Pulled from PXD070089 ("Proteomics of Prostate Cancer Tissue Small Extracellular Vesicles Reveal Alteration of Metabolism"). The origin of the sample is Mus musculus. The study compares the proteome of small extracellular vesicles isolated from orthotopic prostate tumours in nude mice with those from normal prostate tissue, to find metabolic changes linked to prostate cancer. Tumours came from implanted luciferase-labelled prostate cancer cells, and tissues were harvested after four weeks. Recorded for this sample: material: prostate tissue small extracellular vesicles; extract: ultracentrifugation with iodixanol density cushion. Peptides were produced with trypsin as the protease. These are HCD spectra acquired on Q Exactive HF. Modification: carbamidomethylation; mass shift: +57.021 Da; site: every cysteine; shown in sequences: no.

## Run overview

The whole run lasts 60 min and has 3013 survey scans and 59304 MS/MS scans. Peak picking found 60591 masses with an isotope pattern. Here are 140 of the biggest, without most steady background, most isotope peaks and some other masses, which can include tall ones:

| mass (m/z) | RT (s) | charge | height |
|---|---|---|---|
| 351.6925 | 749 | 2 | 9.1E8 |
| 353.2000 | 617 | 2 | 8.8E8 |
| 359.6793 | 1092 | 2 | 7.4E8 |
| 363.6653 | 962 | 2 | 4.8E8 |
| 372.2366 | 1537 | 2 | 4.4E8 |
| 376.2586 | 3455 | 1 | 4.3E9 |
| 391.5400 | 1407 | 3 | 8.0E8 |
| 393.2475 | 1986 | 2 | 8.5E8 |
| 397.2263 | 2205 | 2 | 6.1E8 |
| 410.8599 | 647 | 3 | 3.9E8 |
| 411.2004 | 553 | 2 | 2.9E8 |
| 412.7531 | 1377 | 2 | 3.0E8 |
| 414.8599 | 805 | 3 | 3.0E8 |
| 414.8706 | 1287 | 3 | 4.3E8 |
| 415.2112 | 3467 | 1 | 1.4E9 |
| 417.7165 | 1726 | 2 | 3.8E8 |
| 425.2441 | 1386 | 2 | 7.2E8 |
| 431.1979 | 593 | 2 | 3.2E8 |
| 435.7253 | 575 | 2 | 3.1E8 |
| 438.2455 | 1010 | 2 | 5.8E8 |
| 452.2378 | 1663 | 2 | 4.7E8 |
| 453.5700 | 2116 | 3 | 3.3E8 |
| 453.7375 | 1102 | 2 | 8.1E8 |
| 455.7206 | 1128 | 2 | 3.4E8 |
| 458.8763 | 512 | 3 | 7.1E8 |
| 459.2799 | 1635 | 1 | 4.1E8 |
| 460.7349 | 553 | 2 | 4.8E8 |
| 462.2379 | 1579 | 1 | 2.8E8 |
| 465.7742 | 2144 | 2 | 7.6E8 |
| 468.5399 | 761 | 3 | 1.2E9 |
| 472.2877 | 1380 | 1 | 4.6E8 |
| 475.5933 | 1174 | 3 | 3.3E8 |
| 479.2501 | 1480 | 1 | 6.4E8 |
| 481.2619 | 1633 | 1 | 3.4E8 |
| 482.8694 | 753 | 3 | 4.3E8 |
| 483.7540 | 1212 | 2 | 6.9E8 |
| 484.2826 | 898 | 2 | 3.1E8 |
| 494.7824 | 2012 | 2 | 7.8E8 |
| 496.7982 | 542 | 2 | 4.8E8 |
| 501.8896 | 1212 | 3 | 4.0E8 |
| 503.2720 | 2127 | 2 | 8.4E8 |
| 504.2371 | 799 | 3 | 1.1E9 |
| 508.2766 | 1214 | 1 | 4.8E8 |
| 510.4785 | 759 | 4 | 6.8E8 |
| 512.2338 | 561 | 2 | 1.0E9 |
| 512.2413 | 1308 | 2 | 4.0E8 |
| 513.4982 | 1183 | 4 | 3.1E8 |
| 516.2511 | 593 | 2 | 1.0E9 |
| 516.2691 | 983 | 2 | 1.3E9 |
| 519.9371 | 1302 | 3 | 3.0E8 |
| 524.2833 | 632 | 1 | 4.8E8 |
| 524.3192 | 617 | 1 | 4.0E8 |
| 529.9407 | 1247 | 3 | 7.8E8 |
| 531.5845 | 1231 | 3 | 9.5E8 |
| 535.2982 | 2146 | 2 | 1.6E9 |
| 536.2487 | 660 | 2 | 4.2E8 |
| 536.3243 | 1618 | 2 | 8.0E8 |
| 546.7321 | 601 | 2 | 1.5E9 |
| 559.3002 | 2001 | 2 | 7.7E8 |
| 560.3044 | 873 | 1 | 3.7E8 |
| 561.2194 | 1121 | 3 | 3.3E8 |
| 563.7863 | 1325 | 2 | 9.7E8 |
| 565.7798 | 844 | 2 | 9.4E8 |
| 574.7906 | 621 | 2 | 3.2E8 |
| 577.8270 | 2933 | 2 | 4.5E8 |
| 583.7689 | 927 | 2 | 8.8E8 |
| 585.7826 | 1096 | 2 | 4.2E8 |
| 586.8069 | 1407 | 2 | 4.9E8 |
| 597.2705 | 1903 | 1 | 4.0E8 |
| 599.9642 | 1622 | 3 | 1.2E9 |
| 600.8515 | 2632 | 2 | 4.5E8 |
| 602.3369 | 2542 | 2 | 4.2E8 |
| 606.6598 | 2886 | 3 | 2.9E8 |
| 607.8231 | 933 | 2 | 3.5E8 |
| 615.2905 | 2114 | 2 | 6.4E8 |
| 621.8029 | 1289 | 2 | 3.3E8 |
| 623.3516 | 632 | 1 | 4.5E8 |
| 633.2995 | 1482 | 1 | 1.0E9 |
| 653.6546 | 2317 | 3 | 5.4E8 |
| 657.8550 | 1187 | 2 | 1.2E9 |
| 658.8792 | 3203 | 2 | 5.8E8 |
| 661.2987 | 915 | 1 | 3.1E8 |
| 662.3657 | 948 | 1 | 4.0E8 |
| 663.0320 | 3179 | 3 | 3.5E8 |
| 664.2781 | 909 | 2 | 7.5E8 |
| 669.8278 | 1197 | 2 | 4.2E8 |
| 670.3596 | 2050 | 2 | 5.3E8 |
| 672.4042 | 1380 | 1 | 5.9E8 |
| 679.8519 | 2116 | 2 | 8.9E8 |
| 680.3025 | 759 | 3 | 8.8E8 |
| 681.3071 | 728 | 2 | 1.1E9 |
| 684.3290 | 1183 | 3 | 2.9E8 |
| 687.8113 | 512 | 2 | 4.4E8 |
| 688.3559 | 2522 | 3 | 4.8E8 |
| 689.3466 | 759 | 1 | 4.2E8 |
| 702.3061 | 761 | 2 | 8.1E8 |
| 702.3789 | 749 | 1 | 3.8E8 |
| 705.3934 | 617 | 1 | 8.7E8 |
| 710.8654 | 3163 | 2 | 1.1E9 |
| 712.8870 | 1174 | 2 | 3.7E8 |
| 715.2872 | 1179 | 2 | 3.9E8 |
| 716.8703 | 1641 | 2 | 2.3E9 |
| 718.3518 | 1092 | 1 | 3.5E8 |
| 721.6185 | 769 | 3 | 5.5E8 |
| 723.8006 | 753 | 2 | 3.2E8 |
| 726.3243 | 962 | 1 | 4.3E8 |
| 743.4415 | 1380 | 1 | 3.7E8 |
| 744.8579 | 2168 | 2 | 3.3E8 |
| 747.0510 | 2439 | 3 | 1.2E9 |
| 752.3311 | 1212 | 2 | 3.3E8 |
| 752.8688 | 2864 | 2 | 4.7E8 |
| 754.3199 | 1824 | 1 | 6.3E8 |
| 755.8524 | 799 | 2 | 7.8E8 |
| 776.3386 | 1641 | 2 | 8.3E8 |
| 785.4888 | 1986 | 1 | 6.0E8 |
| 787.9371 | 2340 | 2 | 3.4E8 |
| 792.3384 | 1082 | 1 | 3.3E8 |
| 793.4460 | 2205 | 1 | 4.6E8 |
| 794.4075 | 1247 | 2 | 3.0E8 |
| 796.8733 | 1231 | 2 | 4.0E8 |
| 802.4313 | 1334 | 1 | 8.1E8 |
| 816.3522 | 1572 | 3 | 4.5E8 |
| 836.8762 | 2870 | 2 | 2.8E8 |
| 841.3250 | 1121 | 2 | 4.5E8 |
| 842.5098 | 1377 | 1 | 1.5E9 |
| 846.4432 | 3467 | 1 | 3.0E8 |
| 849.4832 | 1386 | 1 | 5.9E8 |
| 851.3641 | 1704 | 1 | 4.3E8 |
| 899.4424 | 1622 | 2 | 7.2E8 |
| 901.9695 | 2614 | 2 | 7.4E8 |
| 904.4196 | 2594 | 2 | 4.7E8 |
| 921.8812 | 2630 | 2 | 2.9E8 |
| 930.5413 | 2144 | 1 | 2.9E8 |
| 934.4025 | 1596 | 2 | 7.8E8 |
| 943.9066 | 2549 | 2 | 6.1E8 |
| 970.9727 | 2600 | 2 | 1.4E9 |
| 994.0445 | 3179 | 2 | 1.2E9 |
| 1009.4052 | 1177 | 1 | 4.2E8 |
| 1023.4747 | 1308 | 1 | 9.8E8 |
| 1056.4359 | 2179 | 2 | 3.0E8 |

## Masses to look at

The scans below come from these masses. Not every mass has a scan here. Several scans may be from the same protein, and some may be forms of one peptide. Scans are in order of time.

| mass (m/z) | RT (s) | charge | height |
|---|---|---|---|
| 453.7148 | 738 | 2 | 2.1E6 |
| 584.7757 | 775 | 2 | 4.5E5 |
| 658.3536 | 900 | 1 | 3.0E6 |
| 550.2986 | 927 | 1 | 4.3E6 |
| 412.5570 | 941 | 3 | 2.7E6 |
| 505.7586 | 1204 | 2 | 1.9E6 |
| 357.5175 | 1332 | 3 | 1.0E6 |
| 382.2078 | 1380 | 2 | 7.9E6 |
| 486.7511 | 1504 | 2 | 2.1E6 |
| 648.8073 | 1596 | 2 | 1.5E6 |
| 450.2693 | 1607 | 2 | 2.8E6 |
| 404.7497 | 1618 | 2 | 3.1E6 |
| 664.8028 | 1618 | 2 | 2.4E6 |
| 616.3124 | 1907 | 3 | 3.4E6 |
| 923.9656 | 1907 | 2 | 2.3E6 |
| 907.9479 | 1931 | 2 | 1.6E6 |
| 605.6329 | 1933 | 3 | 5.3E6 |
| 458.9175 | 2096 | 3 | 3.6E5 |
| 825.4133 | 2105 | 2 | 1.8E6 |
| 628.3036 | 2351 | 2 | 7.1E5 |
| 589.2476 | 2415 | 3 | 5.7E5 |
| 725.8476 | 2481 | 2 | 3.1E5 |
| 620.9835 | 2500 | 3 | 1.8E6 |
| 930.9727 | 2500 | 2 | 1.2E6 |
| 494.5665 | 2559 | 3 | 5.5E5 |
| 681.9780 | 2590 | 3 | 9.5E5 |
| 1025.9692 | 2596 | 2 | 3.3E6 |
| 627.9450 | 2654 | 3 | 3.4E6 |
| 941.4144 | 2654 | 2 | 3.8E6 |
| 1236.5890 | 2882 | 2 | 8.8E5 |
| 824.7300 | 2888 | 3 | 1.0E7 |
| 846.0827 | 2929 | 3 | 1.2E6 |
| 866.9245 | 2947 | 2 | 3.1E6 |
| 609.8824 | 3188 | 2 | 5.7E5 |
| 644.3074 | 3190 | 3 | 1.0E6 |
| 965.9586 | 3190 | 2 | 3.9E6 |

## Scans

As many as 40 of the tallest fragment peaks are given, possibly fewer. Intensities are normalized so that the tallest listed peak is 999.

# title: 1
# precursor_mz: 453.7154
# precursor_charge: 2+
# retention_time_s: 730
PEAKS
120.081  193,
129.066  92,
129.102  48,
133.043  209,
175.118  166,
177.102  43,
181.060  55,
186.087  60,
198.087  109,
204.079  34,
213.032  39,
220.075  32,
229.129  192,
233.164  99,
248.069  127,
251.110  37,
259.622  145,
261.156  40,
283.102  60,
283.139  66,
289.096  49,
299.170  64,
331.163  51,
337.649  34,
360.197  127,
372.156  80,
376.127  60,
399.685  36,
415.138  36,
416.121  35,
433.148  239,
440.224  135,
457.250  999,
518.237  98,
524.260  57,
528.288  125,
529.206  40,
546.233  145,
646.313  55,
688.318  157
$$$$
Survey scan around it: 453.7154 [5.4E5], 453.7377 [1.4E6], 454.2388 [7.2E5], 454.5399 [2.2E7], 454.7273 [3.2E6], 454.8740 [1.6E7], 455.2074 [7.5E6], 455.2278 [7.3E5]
Proposed sequence: TGSHYWR (likely, 70%)
Source protein: Hemopexin (Hpx, Q91X72), if the peptide is right
What each peak is: 175.12: y1+, 331.16: y4++, 518.24: a5+, 524.26: y3+, 546.23: b5+

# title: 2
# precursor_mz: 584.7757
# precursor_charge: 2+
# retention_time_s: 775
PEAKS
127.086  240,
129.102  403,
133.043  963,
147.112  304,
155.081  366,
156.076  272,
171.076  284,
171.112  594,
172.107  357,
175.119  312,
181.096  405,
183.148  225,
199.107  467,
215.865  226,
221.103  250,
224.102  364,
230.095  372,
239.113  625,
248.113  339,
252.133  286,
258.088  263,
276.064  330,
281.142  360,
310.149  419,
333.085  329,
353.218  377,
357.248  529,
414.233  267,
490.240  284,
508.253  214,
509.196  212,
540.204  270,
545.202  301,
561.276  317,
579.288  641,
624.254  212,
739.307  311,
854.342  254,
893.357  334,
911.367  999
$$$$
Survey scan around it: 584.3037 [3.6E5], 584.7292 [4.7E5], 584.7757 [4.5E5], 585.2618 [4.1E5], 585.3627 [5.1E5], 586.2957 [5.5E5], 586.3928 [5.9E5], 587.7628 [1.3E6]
Proposed sequence: LGSTSTICSDK (possible, 55%)
Source protein: Sodium/potassium-transporting ATPase subunit alpha-1 (Atp1a1, Q8VDN2) (or a close relative), if the peptide is right
What each peak is: 129.10: y1-H2O+, 133.04: C(cam) immonium, 147.11: y1+, 171.11: b2+, 509.20: y4+

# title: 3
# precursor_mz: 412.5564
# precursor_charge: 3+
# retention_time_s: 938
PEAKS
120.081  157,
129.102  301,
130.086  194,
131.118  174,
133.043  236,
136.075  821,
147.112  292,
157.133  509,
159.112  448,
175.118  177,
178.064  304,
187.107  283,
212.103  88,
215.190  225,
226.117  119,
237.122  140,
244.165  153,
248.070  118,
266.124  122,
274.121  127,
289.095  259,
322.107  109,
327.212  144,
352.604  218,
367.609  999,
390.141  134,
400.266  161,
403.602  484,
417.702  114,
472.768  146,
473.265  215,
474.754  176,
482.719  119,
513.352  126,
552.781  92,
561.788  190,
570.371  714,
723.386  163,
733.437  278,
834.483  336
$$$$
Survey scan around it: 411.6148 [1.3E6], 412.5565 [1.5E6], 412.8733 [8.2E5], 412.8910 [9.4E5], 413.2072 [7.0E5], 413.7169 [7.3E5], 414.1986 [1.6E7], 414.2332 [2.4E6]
Proposed sequence: ICQTYGLRPK (confident, 99%)
Source protein: Alpha-actinin-3 (Actn3, O88990)
What each peak is: 129.10: y1-H2O+, 130.09: y1-NH3+, 133.04: C(cam) immonium, 136.08: Y immonium, 147.11: y1+, 244.17: y2+, 274.12: b2+, 327.21: internal GLR, 390.14: internal CQT, 400.27: y3+, 472.77: y8-H2O++, 473.27: y8-NH3++, 513.35: y4+, 552.78: y9-H2O++, 561.79: y9++, 570.37: y5+, 733.44: y6+, 834.48: y7+

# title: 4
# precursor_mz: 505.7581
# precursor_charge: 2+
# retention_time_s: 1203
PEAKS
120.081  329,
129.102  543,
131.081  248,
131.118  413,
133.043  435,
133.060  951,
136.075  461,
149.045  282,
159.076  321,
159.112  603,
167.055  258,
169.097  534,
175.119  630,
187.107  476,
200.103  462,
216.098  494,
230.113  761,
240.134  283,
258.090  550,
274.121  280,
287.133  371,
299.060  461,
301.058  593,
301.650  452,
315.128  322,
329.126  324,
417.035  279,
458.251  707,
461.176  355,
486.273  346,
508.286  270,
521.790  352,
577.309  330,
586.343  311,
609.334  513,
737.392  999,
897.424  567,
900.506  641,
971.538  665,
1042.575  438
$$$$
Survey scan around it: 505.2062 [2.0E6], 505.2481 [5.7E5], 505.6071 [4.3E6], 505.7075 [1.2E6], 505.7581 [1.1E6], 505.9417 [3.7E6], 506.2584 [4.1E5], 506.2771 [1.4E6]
Relative to scan 3, this peptide measures about 225.15 Da lighter. Shared peaks include scan 3's b2+. Shifted by that mass: scan 3's y3+ to 175.12 (y1+ here), y6+ to 508.29 (y4+ here), y7+ to 609.33 (y5+ here).
Proposed sequence: ICQTYGLR (confident, 99%)
Source protein: Alpha-actinin-3 (Actn3, O88990)
What each peak is: 133.04: C(cam) immonium, 136.08: Y immonium, 175.12: y1+, 274.12: b2+, 508.29: y4+, 609.33: y5+, 737.39: y6+, 897.42: y7+

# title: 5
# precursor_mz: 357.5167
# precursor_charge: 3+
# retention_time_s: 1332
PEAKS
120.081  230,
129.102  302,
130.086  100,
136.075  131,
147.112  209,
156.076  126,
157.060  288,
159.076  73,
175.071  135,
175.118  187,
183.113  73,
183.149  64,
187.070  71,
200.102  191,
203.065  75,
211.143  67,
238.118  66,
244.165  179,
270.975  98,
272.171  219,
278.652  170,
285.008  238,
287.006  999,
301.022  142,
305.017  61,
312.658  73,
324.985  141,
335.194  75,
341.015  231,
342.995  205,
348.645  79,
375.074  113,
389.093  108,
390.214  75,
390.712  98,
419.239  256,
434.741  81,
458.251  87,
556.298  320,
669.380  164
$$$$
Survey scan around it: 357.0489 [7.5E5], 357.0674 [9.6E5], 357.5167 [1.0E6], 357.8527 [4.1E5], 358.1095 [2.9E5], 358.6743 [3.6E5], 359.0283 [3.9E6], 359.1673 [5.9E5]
Proposed sequence: SDAQIHFPR (confident, 99%)
Source protein: Serpina1 DOM-7 (Serpina1d, A0A2P9DUN6)
What each peak is: 120.08: F immonium, 175.07: a2+, 175.12: y1+, 203.07: b2+, 272.17: y2+, 278.65: y4++, 335.19: y5++, 390.71: y6-NH3++, 419.24: y3+, 434.74: y7++, 556.30: y4+, 669.38: y5+

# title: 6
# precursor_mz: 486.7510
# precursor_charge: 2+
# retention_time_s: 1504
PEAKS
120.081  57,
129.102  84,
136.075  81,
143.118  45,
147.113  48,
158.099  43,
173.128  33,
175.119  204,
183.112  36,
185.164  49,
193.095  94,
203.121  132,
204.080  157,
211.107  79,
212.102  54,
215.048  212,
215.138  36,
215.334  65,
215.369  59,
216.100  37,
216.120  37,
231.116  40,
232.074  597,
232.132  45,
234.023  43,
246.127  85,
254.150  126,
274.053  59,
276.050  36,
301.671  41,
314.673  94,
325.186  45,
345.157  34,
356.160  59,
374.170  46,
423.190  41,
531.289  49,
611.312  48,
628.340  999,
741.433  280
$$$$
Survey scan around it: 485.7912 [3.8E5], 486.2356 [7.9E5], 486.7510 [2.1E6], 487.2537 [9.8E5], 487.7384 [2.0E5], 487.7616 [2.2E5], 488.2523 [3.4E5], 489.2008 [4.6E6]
Proposed sequence: ACLPNLER (probable, 95%)
Source protein: NADH-cytochrome b5 reductase 3 (Cyb5r3, Q9DCN2)
What each peak is: 175.12: y1+, 204.08: a2+, 212.10: internal PN, 232.07: b2+, 314.67: y5++, 325.19: internal LPN, 345.16: b3+, 531.29: y4+, 611.31: y5-NH3+, 628.34: y5+, 741.43: y6+

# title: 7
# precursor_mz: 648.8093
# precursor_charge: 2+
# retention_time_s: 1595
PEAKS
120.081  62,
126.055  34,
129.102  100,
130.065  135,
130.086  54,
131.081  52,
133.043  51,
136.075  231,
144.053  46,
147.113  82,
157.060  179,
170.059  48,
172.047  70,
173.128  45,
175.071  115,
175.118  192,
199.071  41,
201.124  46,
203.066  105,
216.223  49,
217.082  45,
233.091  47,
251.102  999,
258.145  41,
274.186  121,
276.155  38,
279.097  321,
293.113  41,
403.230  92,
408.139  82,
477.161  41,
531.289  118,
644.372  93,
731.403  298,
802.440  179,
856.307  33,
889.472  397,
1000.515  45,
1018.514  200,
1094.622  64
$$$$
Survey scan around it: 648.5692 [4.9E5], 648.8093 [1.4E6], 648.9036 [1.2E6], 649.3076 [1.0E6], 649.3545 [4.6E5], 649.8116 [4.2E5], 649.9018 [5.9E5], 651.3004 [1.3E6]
Proposed sequence: DYESASLQEVR (confident, 99%)
Source protein: Alpha-actinin-3 (Actn3, O88990)
What each peak is: 136.08: Y immonium, 173.13: internal SL-CO, 175.12: y1+, 199.07: internal ES-H2O, 201.12: internal SL, 217.08: internal ES, 251.10: a2+, 274.19: y2+, 279.10: b2+, 293.11: internal YE, 403.23: y3+, 408.14: b3+, 477.16: b4-H2O+, 531.29: y4+, 644.37: y5+, 731.40: y6+, 802.44: y7+, 889.47: y8+, 1018.51: y9+

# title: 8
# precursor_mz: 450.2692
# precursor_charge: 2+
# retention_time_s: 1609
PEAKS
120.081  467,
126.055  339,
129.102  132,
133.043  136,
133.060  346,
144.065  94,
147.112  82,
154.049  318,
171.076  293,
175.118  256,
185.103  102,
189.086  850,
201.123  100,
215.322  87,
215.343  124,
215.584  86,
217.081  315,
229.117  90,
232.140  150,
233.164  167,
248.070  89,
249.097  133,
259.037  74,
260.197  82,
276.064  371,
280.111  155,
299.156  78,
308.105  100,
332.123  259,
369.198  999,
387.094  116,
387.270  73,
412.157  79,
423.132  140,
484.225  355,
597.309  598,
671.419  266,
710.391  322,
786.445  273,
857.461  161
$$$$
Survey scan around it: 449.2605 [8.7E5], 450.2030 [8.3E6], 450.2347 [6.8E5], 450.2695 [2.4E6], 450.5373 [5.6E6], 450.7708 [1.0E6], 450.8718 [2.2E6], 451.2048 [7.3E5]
Proposed sequence: IDGNLVIR (likely, 65%)
Source protein: NADH-cytochrome b5 reductase 3 (Cyb5r3, Q9DCN2), if the peptide is right
What each peak is: 175.12: y1+, 201.12: a2+, 229.12: b2+, 387.27: y3+, 671.42: y6+, 786.45: y7+

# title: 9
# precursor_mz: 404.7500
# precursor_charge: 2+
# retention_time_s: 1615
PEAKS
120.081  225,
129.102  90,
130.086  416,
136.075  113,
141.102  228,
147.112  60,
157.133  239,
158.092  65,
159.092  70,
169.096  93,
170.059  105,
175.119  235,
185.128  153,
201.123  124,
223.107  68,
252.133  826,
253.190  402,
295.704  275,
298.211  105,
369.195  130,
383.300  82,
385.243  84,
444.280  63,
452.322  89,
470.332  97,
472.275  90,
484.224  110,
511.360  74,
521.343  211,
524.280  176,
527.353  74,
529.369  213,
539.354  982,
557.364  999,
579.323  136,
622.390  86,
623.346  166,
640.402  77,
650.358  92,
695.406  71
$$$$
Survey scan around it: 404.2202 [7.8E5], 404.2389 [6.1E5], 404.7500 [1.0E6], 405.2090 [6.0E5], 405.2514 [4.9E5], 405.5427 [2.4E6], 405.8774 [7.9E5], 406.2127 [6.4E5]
Proposed sequence: no peptide assigned

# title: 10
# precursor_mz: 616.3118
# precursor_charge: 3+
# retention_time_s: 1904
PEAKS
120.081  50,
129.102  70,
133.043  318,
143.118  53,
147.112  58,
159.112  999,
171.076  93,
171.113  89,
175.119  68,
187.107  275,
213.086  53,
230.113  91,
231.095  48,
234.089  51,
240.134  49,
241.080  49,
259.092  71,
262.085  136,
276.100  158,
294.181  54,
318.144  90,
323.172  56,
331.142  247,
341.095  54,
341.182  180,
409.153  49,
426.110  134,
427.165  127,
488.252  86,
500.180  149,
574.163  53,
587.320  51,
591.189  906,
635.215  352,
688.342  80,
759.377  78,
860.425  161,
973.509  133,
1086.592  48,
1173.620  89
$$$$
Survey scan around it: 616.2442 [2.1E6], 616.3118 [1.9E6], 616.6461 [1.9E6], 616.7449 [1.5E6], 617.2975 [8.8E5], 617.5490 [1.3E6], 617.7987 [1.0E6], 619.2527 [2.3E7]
Proposed sequence: SVEETQSLLTAHEQFK (confident, 99%)
Source protein: Alpha-actinin-3 (Actn3, O88990)
What each peak is: 120.08: F immonium, 129.10: y1-H2O+, 147.11: y1+, 159.11: a2+, 187.11: b2+, 294.18: y2+, 587.32: y10++, 688.34: y5+, 759.38: y6+, 860.43: y7+, 973.51: y8+, 1086.59: y9+, 1173.62: y10+

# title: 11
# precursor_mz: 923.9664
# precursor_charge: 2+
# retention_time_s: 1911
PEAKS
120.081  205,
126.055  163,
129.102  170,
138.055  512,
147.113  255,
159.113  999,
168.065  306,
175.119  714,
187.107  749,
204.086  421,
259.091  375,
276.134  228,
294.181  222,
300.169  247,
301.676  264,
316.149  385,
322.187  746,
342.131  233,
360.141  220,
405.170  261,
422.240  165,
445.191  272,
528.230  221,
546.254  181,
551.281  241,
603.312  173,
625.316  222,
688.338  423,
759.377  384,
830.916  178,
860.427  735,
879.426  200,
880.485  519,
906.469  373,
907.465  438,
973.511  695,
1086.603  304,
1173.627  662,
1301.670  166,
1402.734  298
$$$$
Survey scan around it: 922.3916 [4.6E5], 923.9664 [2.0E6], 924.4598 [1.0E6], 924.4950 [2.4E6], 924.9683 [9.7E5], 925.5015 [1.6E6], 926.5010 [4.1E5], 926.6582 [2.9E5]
The same neutral mass as scan 10, at another charge and at about the same time. The peaks in common include that scan's y1+, y2+, y5+, y6+, y7+, y8+, y9+ and y10+.
Proposed sequence: SVEETQSLLTAHEQFK (confident, 99%)
Source protein: Alpha-actinin-3 (Actn3, O88990)
What each peak is: 120.08: F immonium, 129.10: y1-H2O+, 147.11: y1+, 159.11: a2+, 187.11: b2+, 259.09: internal EE, 276.13: internal QF, 294.18: y2+, 316.15: b3+, 342.13: internal EET-H2O, 360.14: internal EET, 422.24: y3+, 445.19: b4+, 528.23: b5-H2O+, 551.28: y4+, 688.34: y5+, 759.38: y6+, 830.92: y14++, 860.43: y7+, 973.51: y8+, 1086.60: y9+, 1173.63: y10+, 1301.67: y11+, 1402.73: y12+

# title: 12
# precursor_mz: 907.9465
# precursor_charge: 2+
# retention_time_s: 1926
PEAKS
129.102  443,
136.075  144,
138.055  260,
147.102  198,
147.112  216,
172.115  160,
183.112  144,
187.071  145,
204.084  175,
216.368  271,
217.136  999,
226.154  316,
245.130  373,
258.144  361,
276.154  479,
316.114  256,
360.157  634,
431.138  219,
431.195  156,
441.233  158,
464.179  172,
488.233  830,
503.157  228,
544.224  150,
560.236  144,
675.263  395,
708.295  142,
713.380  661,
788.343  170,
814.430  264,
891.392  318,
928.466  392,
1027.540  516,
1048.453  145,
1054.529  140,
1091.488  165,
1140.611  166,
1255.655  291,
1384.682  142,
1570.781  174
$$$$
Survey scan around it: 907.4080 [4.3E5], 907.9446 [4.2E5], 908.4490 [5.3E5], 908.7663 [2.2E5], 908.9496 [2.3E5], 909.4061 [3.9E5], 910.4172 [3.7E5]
Proposed sequence: MLDAEDIVNTPKPDEK (confident, 99%)
Source protein: Alpha-actinin-3 (Actn3, O88990)
What each peak is: 129.10: y1-H2O+, 147.11: y1+, 187.07: internal DA, 217.14: a2+, 226.15: internal PK, 245.13: b2+, 258.14: y2-H2O+, 276.15: y2+, 316.11: internal DAE, 360.16: b3+, 431.14: internal DAED, 431.20: b4+, 488.23: y4+, 560.24: b5+, 675.26: b6+, 713.38: y6+, 788.34: b7+, 814.43: y7+, 928.47: y8+, 1027.54: y9+, 1140.61: y10+, 1255.66: y11+, 1384.68: y12+

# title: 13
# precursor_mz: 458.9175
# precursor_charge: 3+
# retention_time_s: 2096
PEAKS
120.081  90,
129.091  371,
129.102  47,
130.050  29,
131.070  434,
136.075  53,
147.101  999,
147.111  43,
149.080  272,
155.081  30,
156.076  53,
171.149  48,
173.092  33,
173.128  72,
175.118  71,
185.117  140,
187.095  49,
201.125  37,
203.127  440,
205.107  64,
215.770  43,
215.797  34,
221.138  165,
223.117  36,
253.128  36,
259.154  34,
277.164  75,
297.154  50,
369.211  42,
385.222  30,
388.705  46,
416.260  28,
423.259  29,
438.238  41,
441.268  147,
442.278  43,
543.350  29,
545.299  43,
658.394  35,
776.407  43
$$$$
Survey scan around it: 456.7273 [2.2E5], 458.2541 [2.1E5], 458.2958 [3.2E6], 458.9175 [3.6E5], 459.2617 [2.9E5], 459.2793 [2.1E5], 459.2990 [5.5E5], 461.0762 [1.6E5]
Proposed sequence: EASIVVSVLHSPH (unlikely, 30%)
Source protein: Basement membrane-specific heparan sulfate proteoglycan core protein (Hspg2, E9PZ16), if the peptide is right
What each peak is: 156.08: y1+, 173.09: a2+, 253.13: y2+, 388.71: y7++, 438.24: y8++, 776.41: y7+

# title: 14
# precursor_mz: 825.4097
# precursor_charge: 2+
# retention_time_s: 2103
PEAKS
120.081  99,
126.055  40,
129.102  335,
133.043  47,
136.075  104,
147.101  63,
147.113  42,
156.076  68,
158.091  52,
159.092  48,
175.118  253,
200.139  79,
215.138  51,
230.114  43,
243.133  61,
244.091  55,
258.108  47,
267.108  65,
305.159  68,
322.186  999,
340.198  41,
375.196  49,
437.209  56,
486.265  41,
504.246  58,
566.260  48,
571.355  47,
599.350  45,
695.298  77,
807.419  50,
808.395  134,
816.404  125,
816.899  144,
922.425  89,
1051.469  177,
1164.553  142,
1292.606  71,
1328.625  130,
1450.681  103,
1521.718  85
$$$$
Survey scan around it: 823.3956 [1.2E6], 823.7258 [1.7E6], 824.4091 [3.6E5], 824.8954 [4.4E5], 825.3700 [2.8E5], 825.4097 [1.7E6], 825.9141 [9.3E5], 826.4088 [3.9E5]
Proposed sequence: KAGTQIENIEEDFR (confident, 99%)
Source protein: Alpha-actinin-3 (Actn3, O88990) (or a close relative)
What each peak is: 120.08: F immonium, 158.09: y1-NH3+, 175.12: y1+, 200.14: b2+, 215.14: internal IE-CO, 230.11: internal TQ, 243.13: internal IE, 244.09: internal EN, 305.16: y2-NH3+, 322.19: y2+, 340.20: b4-H2O+, 437.21: y3+, 486.27: b5+, 566.26: y4+, 571.36: a6+, 599.35: b6+, 695.30: y5+, 816.40: precursor-H2O++, 816.90: precursor-NH3++, 922.43: y7+, 1051.47: y8+, 1164.55: y9+, 1292.61: y10+, 1328.63: b12+, 1450.68: y12+, 1521.72: y13+

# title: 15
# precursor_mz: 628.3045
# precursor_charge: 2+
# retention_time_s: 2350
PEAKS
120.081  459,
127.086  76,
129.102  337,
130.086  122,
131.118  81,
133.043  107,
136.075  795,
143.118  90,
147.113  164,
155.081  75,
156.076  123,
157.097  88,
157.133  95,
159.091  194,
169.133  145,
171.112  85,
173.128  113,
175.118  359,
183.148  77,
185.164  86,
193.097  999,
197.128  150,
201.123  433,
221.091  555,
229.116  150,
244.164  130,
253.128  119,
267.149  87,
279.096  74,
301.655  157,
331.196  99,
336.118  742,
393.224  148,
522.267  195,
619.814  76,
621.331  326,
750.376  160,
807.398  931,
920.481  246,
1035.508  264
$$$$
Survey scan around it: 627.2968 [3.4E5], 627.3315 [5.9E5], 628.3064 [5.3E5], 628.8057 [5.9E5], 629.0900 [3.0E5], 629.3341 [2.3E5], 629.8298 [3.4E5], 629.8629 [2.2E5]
Proposed sequence: GYDLGEVEFAR (confident, 99%)
Source protein: Alpha-actinin-3 (Actn3, O88990)
What each peak is: 120.08: F immonium, 136.08: Y immonium, 143.12: internal LG-CO, 171.11: internal LG, 175.12: y1+, 193.10: a2+, 201.12: internal DL-CO, 221.09: b2+, 229.12: internal DL, 279.10: internal YD, 336.12: b3+, 393.22: y3+, 522.27: y4+, 621.33: y5+, 750.38: y6+, 807.40: y7+, 920.48: y8+, 1035.51: y9+

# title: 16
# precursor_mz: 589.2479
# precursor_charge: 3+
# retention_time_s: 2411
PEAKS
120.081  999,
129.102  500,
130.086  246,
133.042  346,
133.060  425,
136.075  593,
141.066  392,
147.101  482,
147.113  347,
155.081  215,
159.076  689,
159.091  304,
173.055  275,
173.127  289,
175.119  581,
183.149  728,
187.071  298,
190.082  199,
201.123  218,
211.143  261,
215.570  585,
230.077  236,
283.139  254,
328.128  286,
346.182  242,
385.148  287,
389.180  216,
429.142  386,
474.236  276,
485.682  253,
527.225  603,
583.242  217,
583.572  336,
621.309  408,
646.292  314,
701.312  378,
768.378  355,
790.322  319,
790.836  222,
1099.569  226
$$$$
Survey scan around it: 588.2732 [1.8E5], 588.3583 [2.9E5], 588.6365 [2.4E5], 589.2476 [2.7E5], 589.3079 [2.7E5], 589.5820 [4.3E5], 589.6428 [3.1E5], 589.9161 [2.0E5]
Proposed sequence: GECQSEGVLFFQGNR with a calcium ion in place of two protons (+37.947 Da); the site is not settled (probable, 90%)
Source protein: Hemopexin (Hpx, Q91X72)
What each peak is: 120.08: F immonium, 133.04: C(cam) immonium, 159.08: a2+, 175.12: y1+, 187.07: b2+, 346.18: y3+, 474.24: y4+, 527.23: y13+++, 583.24: precursor-H2O+++, 583.57: precursor-NH3+++, 621.31: y5+, 646.29: y11++, 701.31: y12-H2O++, 768.38: y6+

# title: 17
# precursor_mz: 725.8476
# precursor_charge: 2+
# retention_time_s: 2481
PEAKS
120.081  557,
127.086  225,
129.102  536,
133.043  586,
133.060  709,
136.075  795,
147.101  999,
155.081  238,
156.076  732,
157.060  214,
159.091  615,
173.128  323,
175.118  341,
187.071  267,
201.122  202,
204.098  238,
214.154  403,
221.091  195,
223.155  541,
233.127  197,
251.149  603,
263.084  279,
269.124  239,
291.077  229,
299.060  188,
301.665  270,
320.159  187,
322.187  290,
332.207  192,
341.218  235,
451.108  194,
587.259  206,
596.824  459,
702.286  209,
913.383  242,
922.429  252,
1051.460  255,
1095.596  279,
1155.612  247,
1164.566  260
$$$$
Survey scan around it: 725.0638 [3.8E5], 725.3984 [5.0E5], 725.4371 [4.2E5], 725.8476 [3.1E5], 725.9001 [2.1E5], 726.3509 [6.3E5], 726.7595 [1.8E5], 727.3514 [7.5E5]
Relative to scan 14, this peptide measures about 199.12 Da lighter. The peaks in common include that scan's y1+, y2+, y7+, y8+ and y9+.
Proposed sequence: GTQIENIEEDFR (likely, 70%)
Source protein: Alpha-actinin-3 (Actn3, O88990) (or a close relative), if the peptide is right
What each peak is: 120.08: F immonium, 175.12: y1+, 269.12: b3-H2O+, 322.19: y2+, 922.43: y7+, 1051.46: y8+, 1164.57: y9+

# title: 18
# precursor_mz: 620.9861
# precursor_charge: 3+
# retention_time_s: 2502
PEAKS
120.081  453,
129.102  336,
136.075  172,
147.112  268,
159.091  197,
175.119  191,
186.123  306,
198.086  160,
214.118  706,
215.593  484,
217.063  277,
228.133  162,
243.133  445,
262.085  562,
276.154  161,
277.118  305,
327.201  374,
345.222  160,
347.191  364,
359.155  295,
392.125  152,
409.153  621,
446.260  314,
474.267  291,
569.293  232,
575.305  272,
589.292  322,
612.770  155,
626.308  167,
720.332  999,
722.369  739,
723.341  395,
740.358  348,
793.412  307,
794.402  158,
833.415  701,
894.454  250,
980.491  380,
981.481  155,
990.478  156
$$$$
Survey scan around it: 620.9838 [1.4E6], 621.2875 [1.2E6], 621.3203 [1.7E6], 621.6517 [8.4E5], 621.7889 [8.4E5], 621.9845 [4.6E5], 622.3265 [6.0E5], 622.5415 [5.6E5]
Proposed sequence: KDDPIGNLNTAFEVAEK (confident, 99%)
Source protein: Alpha-actinin-3 (Actn3, O88990)
What each peak is: 120.08: F immonium, 129.10: y1-H2O+, 147.11: y1+, 276.15: y2+, 347.19: y3+, 359.16: b3+, 446.26: y4+, 569.29: b5+, 575.31: y5+, 626.31: b6+, 722.37: y6+, 740.36: b7+, 793.41: y7+, 894.45: y8+, 990.48: y9-H2O+

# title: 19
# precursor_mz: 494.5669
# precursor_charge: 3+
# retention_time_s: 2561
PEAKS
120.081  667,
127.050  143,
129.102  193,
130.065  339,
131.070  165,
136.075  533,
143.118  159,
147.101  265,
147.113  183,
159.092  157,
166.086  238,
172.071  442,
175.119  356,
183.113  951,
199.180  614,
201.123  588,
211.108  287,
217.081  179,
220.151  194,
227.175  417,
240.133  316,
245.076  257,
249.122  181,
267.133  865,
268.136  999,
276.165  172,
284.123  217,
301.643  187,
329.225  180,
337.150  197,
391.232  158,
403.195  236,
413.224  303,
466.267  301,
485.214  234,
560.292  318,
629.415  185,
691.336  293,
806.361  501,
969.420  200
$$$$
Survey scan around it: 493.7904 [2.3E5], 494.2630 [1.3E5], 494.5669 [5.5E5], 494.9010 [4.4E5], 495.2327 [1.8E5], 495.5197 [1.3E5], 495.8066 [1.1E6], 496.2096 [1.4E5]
Proposed sequence: EVGNLYDMFHTR (confident, 99%)
Source protein: Deoxynucleoside triphosphate triphosphohydrolase SAMHD1 (Samhd1, Q60710)
What each peak is: 120.08: F immonium, 136.08: Y immonium, 175.12: y1+, 201.12: a2+, 211.11: b2-H2O+, 276.17: y2+, 413.22: y3+, 485.21: y7++, 560.29: y4+, 691.34: y5+, 806.36: y6+, 969.42: y7+

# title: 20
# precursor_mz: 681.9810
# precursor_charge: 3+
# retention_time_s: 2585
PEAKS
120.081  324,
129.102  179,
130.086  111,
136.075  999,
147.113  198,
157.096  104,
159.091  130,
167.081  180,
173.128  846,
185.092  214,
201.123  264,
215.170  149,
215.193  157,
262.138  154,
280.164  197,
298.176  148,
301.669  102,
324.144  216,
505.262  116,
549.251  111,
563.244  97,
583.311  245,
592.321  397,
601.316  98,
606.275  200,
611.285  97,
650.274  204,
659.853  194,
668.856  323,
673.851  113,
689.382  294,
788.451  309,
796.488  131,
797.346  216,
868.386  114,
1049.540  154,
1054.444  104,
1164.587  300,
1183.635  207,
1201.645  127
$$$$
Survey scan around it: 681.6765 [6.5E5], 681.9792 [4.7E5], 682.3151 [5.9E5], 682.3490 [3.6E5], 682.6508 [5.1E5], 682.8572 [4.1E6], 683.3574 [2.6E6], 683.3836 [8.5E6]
Proposed sequence: HWPQGPSTVDAAFSWDDK (confident, 99%)
Source protein: Hemopexin (Hpx, Q91X72)
What each peak is: 120.08: F immonium, 129.10: y1-H2O+, 130.09: y1-NH3+, 147.11: y1+, 159.09: W immonium, 262.14: y2+, 324.14: b2+, 549.25: b4+, 563.24: y4+, 606.28: b5+, 650.27: y5+, 797.35: y6+, 868.39: y7+, 1054.44: y9+

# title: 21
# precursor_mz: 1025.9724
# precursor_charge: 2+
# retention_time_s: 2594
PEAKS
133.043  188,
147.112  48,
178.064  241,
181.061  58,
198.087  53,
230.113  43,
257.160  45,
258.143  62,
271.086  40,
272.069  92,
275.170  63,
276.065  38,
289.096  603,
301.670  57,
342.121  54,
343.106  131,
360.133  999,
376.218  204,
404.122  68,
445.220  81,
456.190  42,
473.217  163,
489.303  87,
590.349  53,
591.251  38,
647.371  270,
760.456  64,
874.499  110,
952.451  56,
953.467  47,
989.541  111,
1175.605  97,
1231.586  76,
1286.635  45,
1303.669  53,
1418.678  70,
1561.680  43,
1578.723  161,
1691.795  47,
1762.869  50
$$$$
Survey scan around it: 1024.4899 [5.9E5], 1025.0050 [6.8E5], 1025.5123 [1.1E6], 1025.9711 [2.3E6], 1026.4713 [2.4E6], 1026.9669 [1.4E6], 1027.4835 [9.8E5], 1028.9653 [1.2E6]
Proposed sequence: CQAICDQWDNLGTLTQK (confident, 99%)
Source protein: Alpha-actinin-3 (Actn3, O88990)
What each peak is: 133.04: a1+, 147.11: y1+, 230.11: internal TQ, 257.16: y2-H2O+, 258.14: y2-NH3+, 271.09: b2-H2O+, 272.07: b2-NH3+, 275.17: y2+, 276.07: internal CD, 289.10: b2+, 342.12: b3-H2O+, 343.11: b3-NH3+, 360.13: b3+, 376.22: y3+, 404.12: internal CDQ, 445.22: a4+, 456.19: b4-NH3+, 473.22: b4+, 489.30: y4+, 590.35: y5+, 647.37: y6+, 760.46: y7+, 874.50: y8+, 1175.61: y10+, 1286.64: y11-NH3+, 1303.67: y11+, 1418.68: y12+, 1561.68: y13-NH3+, 1578.72: y13+, 1691.80: y14+

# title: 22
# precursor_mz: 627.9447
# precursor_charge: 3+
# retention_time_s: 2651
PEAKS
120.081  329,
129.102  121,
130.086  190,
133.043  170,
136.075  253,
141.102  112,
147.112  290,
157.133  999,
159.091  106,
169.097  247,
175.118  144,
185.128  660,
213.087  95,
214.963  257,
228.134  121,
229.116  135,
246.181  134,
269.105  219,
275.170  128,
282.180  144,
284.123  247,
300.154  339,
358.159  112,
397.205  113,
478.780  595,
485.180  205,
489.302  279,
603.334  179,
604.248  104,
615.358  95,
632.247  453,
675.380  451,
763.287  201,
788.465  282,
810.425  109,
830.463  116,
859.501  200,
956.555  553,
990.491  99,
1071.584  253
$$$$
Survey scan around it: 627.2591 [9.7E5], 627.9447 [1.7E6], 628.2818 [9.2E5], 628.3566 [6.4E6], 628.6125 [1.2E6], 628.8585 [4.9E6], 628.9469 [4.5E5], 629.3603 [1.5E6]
Proposed sequence: HMSEFMECNLDELVK (confident, 99%)
Source protein: Proteasome subunit alpha type-1 (Psma1, Q9R1P4)
What each peak is: 120.08: F immonium, 129.10: y1-H2O+, 130.09: y1-NH3+, 133.04: C(cam) immonium, 147.11: y1+, 246.18: y2+, 269.11: b2+, 358.16: internal LDE, 485.18: b4+, 603.33: y5+, 632.25: b5+, 763.29: b6+, 830.46: y7+, 990.49: y8+
Probably co-isolated: ALDPALWTIQK (2+), giving 185.13: b2+, 275.17: y2+, 300.15: b3+, 397.21: b4+, 489.30: y4+, 675.38: y5+, 788.47: y6+, 859.50: y7+, 956.56: y8+, 1071.58: y9+

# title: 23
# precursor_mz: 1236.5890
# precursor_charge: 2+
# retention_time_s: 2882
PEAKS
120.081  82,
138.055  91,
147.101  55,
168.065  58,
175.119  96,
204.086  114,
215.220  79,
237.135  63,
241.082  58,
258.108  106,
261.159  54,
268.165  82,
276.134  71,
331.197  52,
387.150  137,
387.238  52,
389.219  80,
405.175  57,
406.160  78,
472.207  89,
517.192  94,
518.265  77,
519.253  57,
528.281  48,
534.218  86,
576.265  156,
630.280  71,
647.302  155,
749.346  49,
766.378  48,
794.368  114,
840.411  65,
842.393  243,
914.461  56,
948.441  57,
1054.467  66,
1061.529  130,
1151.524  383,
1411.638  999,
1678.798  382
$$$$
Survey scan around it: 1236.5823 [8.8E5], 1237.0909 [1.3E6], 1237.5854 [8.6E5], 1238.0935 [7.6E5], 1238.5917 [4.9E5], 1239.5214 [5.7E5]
Proposed sequence: LFQEEFPGIPYPPDAAVECHR (confident, 99%)
Source protein: Hemopexin (Hpx, Q91X72)
What each peak is: 120.08: F immonium, 175.12: y1+, 258.11: internal QE, 261.16: b2+, 268.17: internal PGI, 276.13: internal FQ, 387.15: internal QEE, 389.22: b3+, 405.18: internal FQE, 406.16: internal EEF, 472.21: y3+, 518.27: b4+, 528.28: internal PGIPY, 534.22: internal FQEE, 576.27: y10++, 630.28: b5-NH3+, 647.30: b5+, 766.38: a6+, 794.37: b6+, 842.39: y7+, 948.44: b8+, 1054.47: y9+, 1061.53: b9+, 1151.52: y10+, 1411.64: y12+, 1678.80: y15+

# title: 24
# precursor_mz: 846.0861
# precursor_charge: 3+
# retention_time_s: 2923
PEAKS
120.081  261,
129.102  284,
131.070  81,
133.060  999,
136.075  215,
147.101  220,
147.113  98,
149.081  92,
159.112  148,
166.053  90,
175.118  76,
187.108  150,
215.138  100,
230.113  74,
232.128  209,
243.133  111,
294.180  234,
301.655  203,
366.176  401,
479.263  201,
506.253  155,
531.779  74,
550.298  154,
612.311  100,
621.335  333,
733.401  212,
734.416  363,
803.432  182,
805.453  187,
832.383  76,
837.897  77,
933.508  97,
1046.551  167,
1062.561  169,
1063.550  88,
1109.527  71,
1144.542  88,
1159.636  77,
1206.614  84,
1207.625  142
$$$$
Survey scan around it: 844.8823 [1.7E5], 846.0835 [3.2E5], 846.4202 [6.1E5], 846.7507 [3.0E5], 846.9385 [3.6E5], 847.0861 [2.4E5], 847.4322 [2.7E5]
Proposed sequence: VEHIAALAQELNELDYHEAASVN (confident, 99%)
Source protein: Alpha-actinin-3 (Actn3, O88990)
What each peak is: 133.06: y1+, 136.08: Y immonium, 159.11: internal SV-CO, 187.11: internal SV, 215.14: internal EL-CO, 230.11: internal AAS, 232.13: y2+, 243.13: internal EL, 366.18: b3+, 479.26: b4+, 531.78: b10++, 550.30: b5+, 621.34: b6+, 734.42: b7+, 805.45: b8+, 933.51: b9+, 1062.56: b10+, 1109.53: b20++, 1144.54: b21-NH3++

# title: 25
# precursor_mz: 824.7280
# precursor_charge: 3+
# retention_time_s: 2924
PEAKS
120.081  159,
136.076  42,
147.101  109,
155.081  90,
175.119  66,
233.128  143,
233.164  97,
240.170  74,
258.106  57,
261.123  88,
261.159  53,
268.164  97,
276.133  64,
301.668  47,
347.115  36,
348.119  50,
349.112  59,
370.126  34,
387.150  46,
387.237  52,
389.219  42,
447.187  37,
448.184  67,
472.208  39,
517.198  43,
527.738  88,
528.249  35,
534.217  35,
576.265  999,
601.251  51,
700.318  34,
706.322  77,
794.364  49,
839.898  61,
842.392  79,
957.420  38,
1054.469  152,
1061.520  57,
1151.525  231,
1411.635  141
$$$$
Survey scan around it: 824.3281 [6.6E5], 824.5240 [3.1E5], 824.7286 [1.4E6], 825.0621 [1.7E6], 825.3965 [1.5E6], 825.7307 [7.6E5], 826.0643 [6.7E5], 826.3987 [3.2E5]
Same neutral mass as scan 23, at another charge. The peaks in common include scan 23's b9+, y1+, y3+, y7+, y9+, y10+, y10++ and y12+.
Proposed sequence: LFQEEFPGIPYPPDAAVECHR (confident, 99%)
Source protein: Hemopexin (Hpx, Q91X72)
What each peak is: 120.08: F immonium, 136.08: Y immonium, 155.08: internal PG, 175.12: y1+, 233.13: internal PY-CO, 233.16: a2+, 258.11: internal QE, 261.12: internal PY, 261.16: b2+, 268.16: internal PGI, 276.13: internal FQ, 387.15: internal QEE, 389.22: b3+, 472.21: y3+, 527.74: y9++, 534.22: internal FQEE, 576.27: y10++, 601.25: y4+, 700.32: y5+, 706.32: y12++, 794.36: b6+, 839.90: y15++, 842.39: y7+, 957.42: y8+, 1054.47: y9+, 1061.52: b9+, 1151.53: y10+, 1411.64: y12+

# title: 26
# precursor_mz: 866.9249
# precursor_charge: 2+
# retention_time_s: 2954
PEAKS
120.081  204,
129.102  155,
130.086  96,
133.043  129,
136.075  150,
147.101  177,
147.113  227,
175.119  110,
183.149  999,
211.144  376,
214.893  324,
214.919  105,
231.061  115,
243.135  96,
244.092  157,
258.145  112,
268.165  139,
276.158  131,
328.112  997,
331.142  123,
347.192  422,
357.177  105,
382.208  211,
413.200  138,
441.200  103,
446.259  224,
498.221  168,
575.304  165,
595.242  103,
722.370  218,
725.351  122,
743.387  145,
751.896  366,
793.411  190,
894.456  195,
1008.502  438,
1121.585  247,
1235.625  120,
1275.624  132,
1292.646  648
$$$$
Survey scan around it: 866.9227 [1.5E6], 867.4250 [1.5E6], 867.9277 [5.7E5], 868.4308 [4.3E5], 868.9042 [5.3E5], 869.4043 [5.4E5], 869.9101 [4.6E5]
Against scan 18, this peptide measures about 128.10 Da lighter. Shared peaks include scan 18's y1+, y2+, y3+, y4+, y5+, y6+, y7+ and y8+. Shifted by that mass: scan 18's b3+ to 231.06 (b2+ here), b5+ to 441.20 (b4+ here).
Proposed sequence: DDPIGNLNTAFEVAEK (confident, 99%)
Source protein: Alpha-actinin-3 (Actn3, O88990)
What each peak is: 120.08: F immonium, 129.10: y1-H2O+, 130.09: y1-NH3+, 147.11: y1+, 183.15: internal PI-CO, 211.14: internal PI, 231.06: b2+, 258.15: y2-H2O+, 268.17: internal PIG, 276.16: y2+, 328.11: b3+, 347.19: y3+, 382.21: internal PIGN, 441.20: b4+, 446.26: y4+, 498.22: b5+, 575.30: y5+, 595.24: b6-NH3+, 722.37: y6+, 725.35: b7+, 743.39: y14-NH3++, 751.90: y14++, 793.41: y7+, 894.46: y8+, 1008.50: y9+, 1121.59: y10+, 1235.63: y11+, 1275.62: y12-NH3+, 1292.65: y12+

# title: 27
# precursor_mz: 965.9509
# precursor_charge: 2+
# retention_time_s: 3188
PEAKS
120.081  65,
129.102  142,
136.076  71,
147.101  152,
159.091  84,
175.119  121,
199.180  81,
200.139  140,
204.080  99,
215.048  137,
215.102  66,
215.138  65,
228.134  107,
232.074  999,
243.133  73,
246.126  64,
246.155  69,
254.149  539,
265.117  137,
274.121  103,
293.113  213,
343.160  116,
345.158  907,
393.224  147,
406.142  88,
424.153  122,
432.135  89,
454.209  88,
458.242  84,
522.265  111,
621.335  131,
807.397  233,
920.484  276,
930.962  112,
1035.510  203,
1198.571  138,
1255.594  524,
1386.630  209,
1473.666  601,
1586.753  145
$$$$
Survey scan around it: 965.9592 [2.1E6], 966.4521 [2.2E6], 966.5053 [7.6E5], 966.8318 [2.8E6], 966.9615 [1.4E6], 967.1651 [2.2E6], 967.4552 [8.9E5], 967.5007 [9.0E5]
Compared with scan 15, this peptide measures about 675.29 Da heavier. The peaks in common include scan 15's y1+, y3+, y4+, y5+, y7+, y8+ and y9+.
Proposed sequence: ACLISMGYDLGEVEFAR (probable, 90%)
Source protein: Alpha-actinin-3 (Actn3, O88990)
What each peak is: 120.08: F immonium, 136.08: Y immonium, 175.12: y1+, 204.08: a2+, 232.07: b2+, 246.13: internal CL-CO, 246.16: y2+, 274.12: internal CL, 345.16: b3+, 393.22: y3+, 458.24: b4+, 522.27: y4+, 621.34: y5+, 807.40: y7+, 920.48: y8+, 1035.51: y9+, 1198.57: y10+, 1255.59: y11+, 1386.63: y12+, 1473.67: y13+, 1586.75: y14+

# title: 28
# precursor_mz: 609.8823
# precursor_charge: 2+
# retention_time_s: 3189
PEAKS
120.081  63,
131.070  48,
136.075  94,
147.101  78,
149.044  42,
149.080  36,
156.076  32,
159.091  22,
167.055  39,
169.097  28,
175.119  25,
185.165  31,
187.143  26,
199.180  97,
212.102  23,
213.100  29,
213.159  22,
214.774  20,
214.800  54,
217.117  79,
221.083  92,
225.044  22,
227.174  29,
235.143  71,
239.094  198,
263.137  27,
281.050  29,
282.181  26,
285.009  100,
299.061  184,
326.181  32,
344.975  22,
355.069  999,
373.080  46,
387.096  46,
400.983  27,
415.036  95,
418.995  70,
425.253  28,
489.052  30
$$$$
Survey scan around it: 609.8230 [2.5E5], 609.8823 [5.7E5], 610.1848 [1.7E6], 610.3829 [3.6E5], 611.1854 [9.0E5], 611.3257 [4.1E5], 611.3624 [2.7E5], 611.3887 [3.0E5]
Proposed sequence: LLGNAIVIVLGH (possible, 60%)
Source protein: Hemoglobin subunit beta-2 (Hbb-b2, P02089) (or a close relative), if the peptide is right
What each peak is: 156.08: y1+, 199.18: a2+, 213.10: y2+, 227.17: b2+, 326.18: y3+, 425.25: y4+

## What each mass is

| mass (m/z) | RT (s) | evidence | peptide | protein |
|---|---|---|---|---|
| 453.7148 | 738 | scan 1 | TGSHYWR (uncertain) | Hpx, if the peptide is right |
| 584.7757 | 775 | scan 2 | LGSTSTICSDK (uncertain) | Atp1a1 (or a close relative), if the peptide is right |
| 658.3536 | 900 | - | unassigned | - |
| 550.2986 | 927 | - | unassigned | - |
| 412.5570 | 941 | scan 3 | ICQTYGLRPK | Actn3 |
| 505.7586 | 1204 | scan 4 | ICQTYGLR | Actn3 |
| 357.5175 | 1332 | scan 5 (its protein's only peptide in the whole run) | SDAQIHFPR | Serpina1d (rests on one peptide) |
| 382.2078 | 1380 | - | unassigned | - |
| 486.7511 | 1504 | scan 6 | ACLPNLER | Cyb5r3 |
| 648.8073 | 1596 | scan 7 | DYESASLQEVR | Actn3 |
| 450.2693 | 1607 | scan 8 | IDGNLVIR (uncertain) | Cyb5r3, if the peptide is right |
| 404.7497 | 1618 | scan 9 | unassigned | - |
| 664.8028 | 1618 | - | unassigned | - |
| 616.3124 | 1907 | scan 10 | SVEETQSLLTAHEQFK | Actn3 |
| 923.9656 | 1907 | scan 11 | SVEETQSLLTAHEQFK | Actn3 |
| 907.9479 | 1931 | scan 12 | MLDAEDIVNTPKPDEK | Actn3 |
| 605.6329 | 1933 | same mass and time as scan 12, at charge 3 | MLDAEDIVNTPKPDEK | Actn3 |
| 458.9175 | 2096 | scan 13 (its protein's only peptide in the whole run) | EASIVVSVLHSPH (only a guess) | Hspg2, if the peptide is right (rests on one peptide) |
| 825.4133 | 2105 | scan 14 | KAGTQIENIEEDFR | Actn3 (or a close relative) |
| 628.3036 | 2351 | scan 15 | GYDLGEVEFAR | Actn3 |
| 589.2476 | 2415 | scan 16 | GECQSEGVLFFQGNR with a calcium ion in place of two protons (+37.947 Da) (unlocalised) | Hpx |
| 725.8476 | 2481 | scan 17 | GTQIENIEEDFR (uncertain) | Actn3 (or a close relative), if the peptide is right |
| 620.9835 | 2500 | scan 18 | KDDPIGNLNTAFEVAEK | Actn3 |
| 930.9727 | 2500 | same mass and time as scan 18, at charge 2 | KDDPIGNLNTAFEVAEK | Actn3 |
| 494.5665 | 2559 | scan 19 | EVGNLYDMFHTR | Samhd1 |
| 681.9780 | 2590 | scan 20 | HWPQGPSTVDAAFSWDDK | Hpx |
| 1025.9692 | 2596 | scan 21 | CQAICDQWDNLGTLTQK | Actn3 |
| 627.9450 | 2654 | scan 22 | HMSEFMECNLDELVK | Psma1 |
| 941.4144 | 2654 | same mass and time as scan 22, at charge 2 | HMSEFMECNLDELVK | Psma1 |
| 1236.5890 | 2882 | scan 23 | LFQEEFPGIPYPPDAAVECHR | Hpx |
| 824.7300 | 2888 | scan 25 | LFQEEFPGIPYPPDAAVECHR | Hpx |
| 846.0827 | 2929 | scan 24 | VEHIAALAQELNELDYHEAASVN | Actn3 |
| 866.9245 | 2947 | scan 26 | DDPIGNLNTAFEVAEK | Actn3 |
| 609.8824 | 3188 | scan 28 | LLGNAIVIVLGH (uncertain) | Hbb-b2 (or a close relative), if the peptide is right |
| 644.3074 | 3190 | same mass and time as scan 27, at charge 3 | ACLISMGYDLGEVEFAR | Actn3 |
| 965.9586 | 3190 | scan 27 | ACLISMGYDLGEVEFAR | Actn3 |

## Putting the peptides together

- Scans 3, 4, 7, 10, 11, 12, 14, 15, 18, 21, 24, 26 and 27: 12 peptides of Alpha-actinin-3 (Actn3, O88990). These scans cover residues 60-73, 211-227, 234-249, 434-444, 464-486, 489-505, 553-568, 591-600 and 786-802 of its 900 residues. 1 of the peptides could also come from a close relative. Scan 17 may belong here too.
- Scans 16, 20, 23 and 25: 3 peptides of Hemopexin (Hpx, Q91X72). These scans cover residues 130-165 and 298-315 of its 460 residues. Scan 1 may belong here too.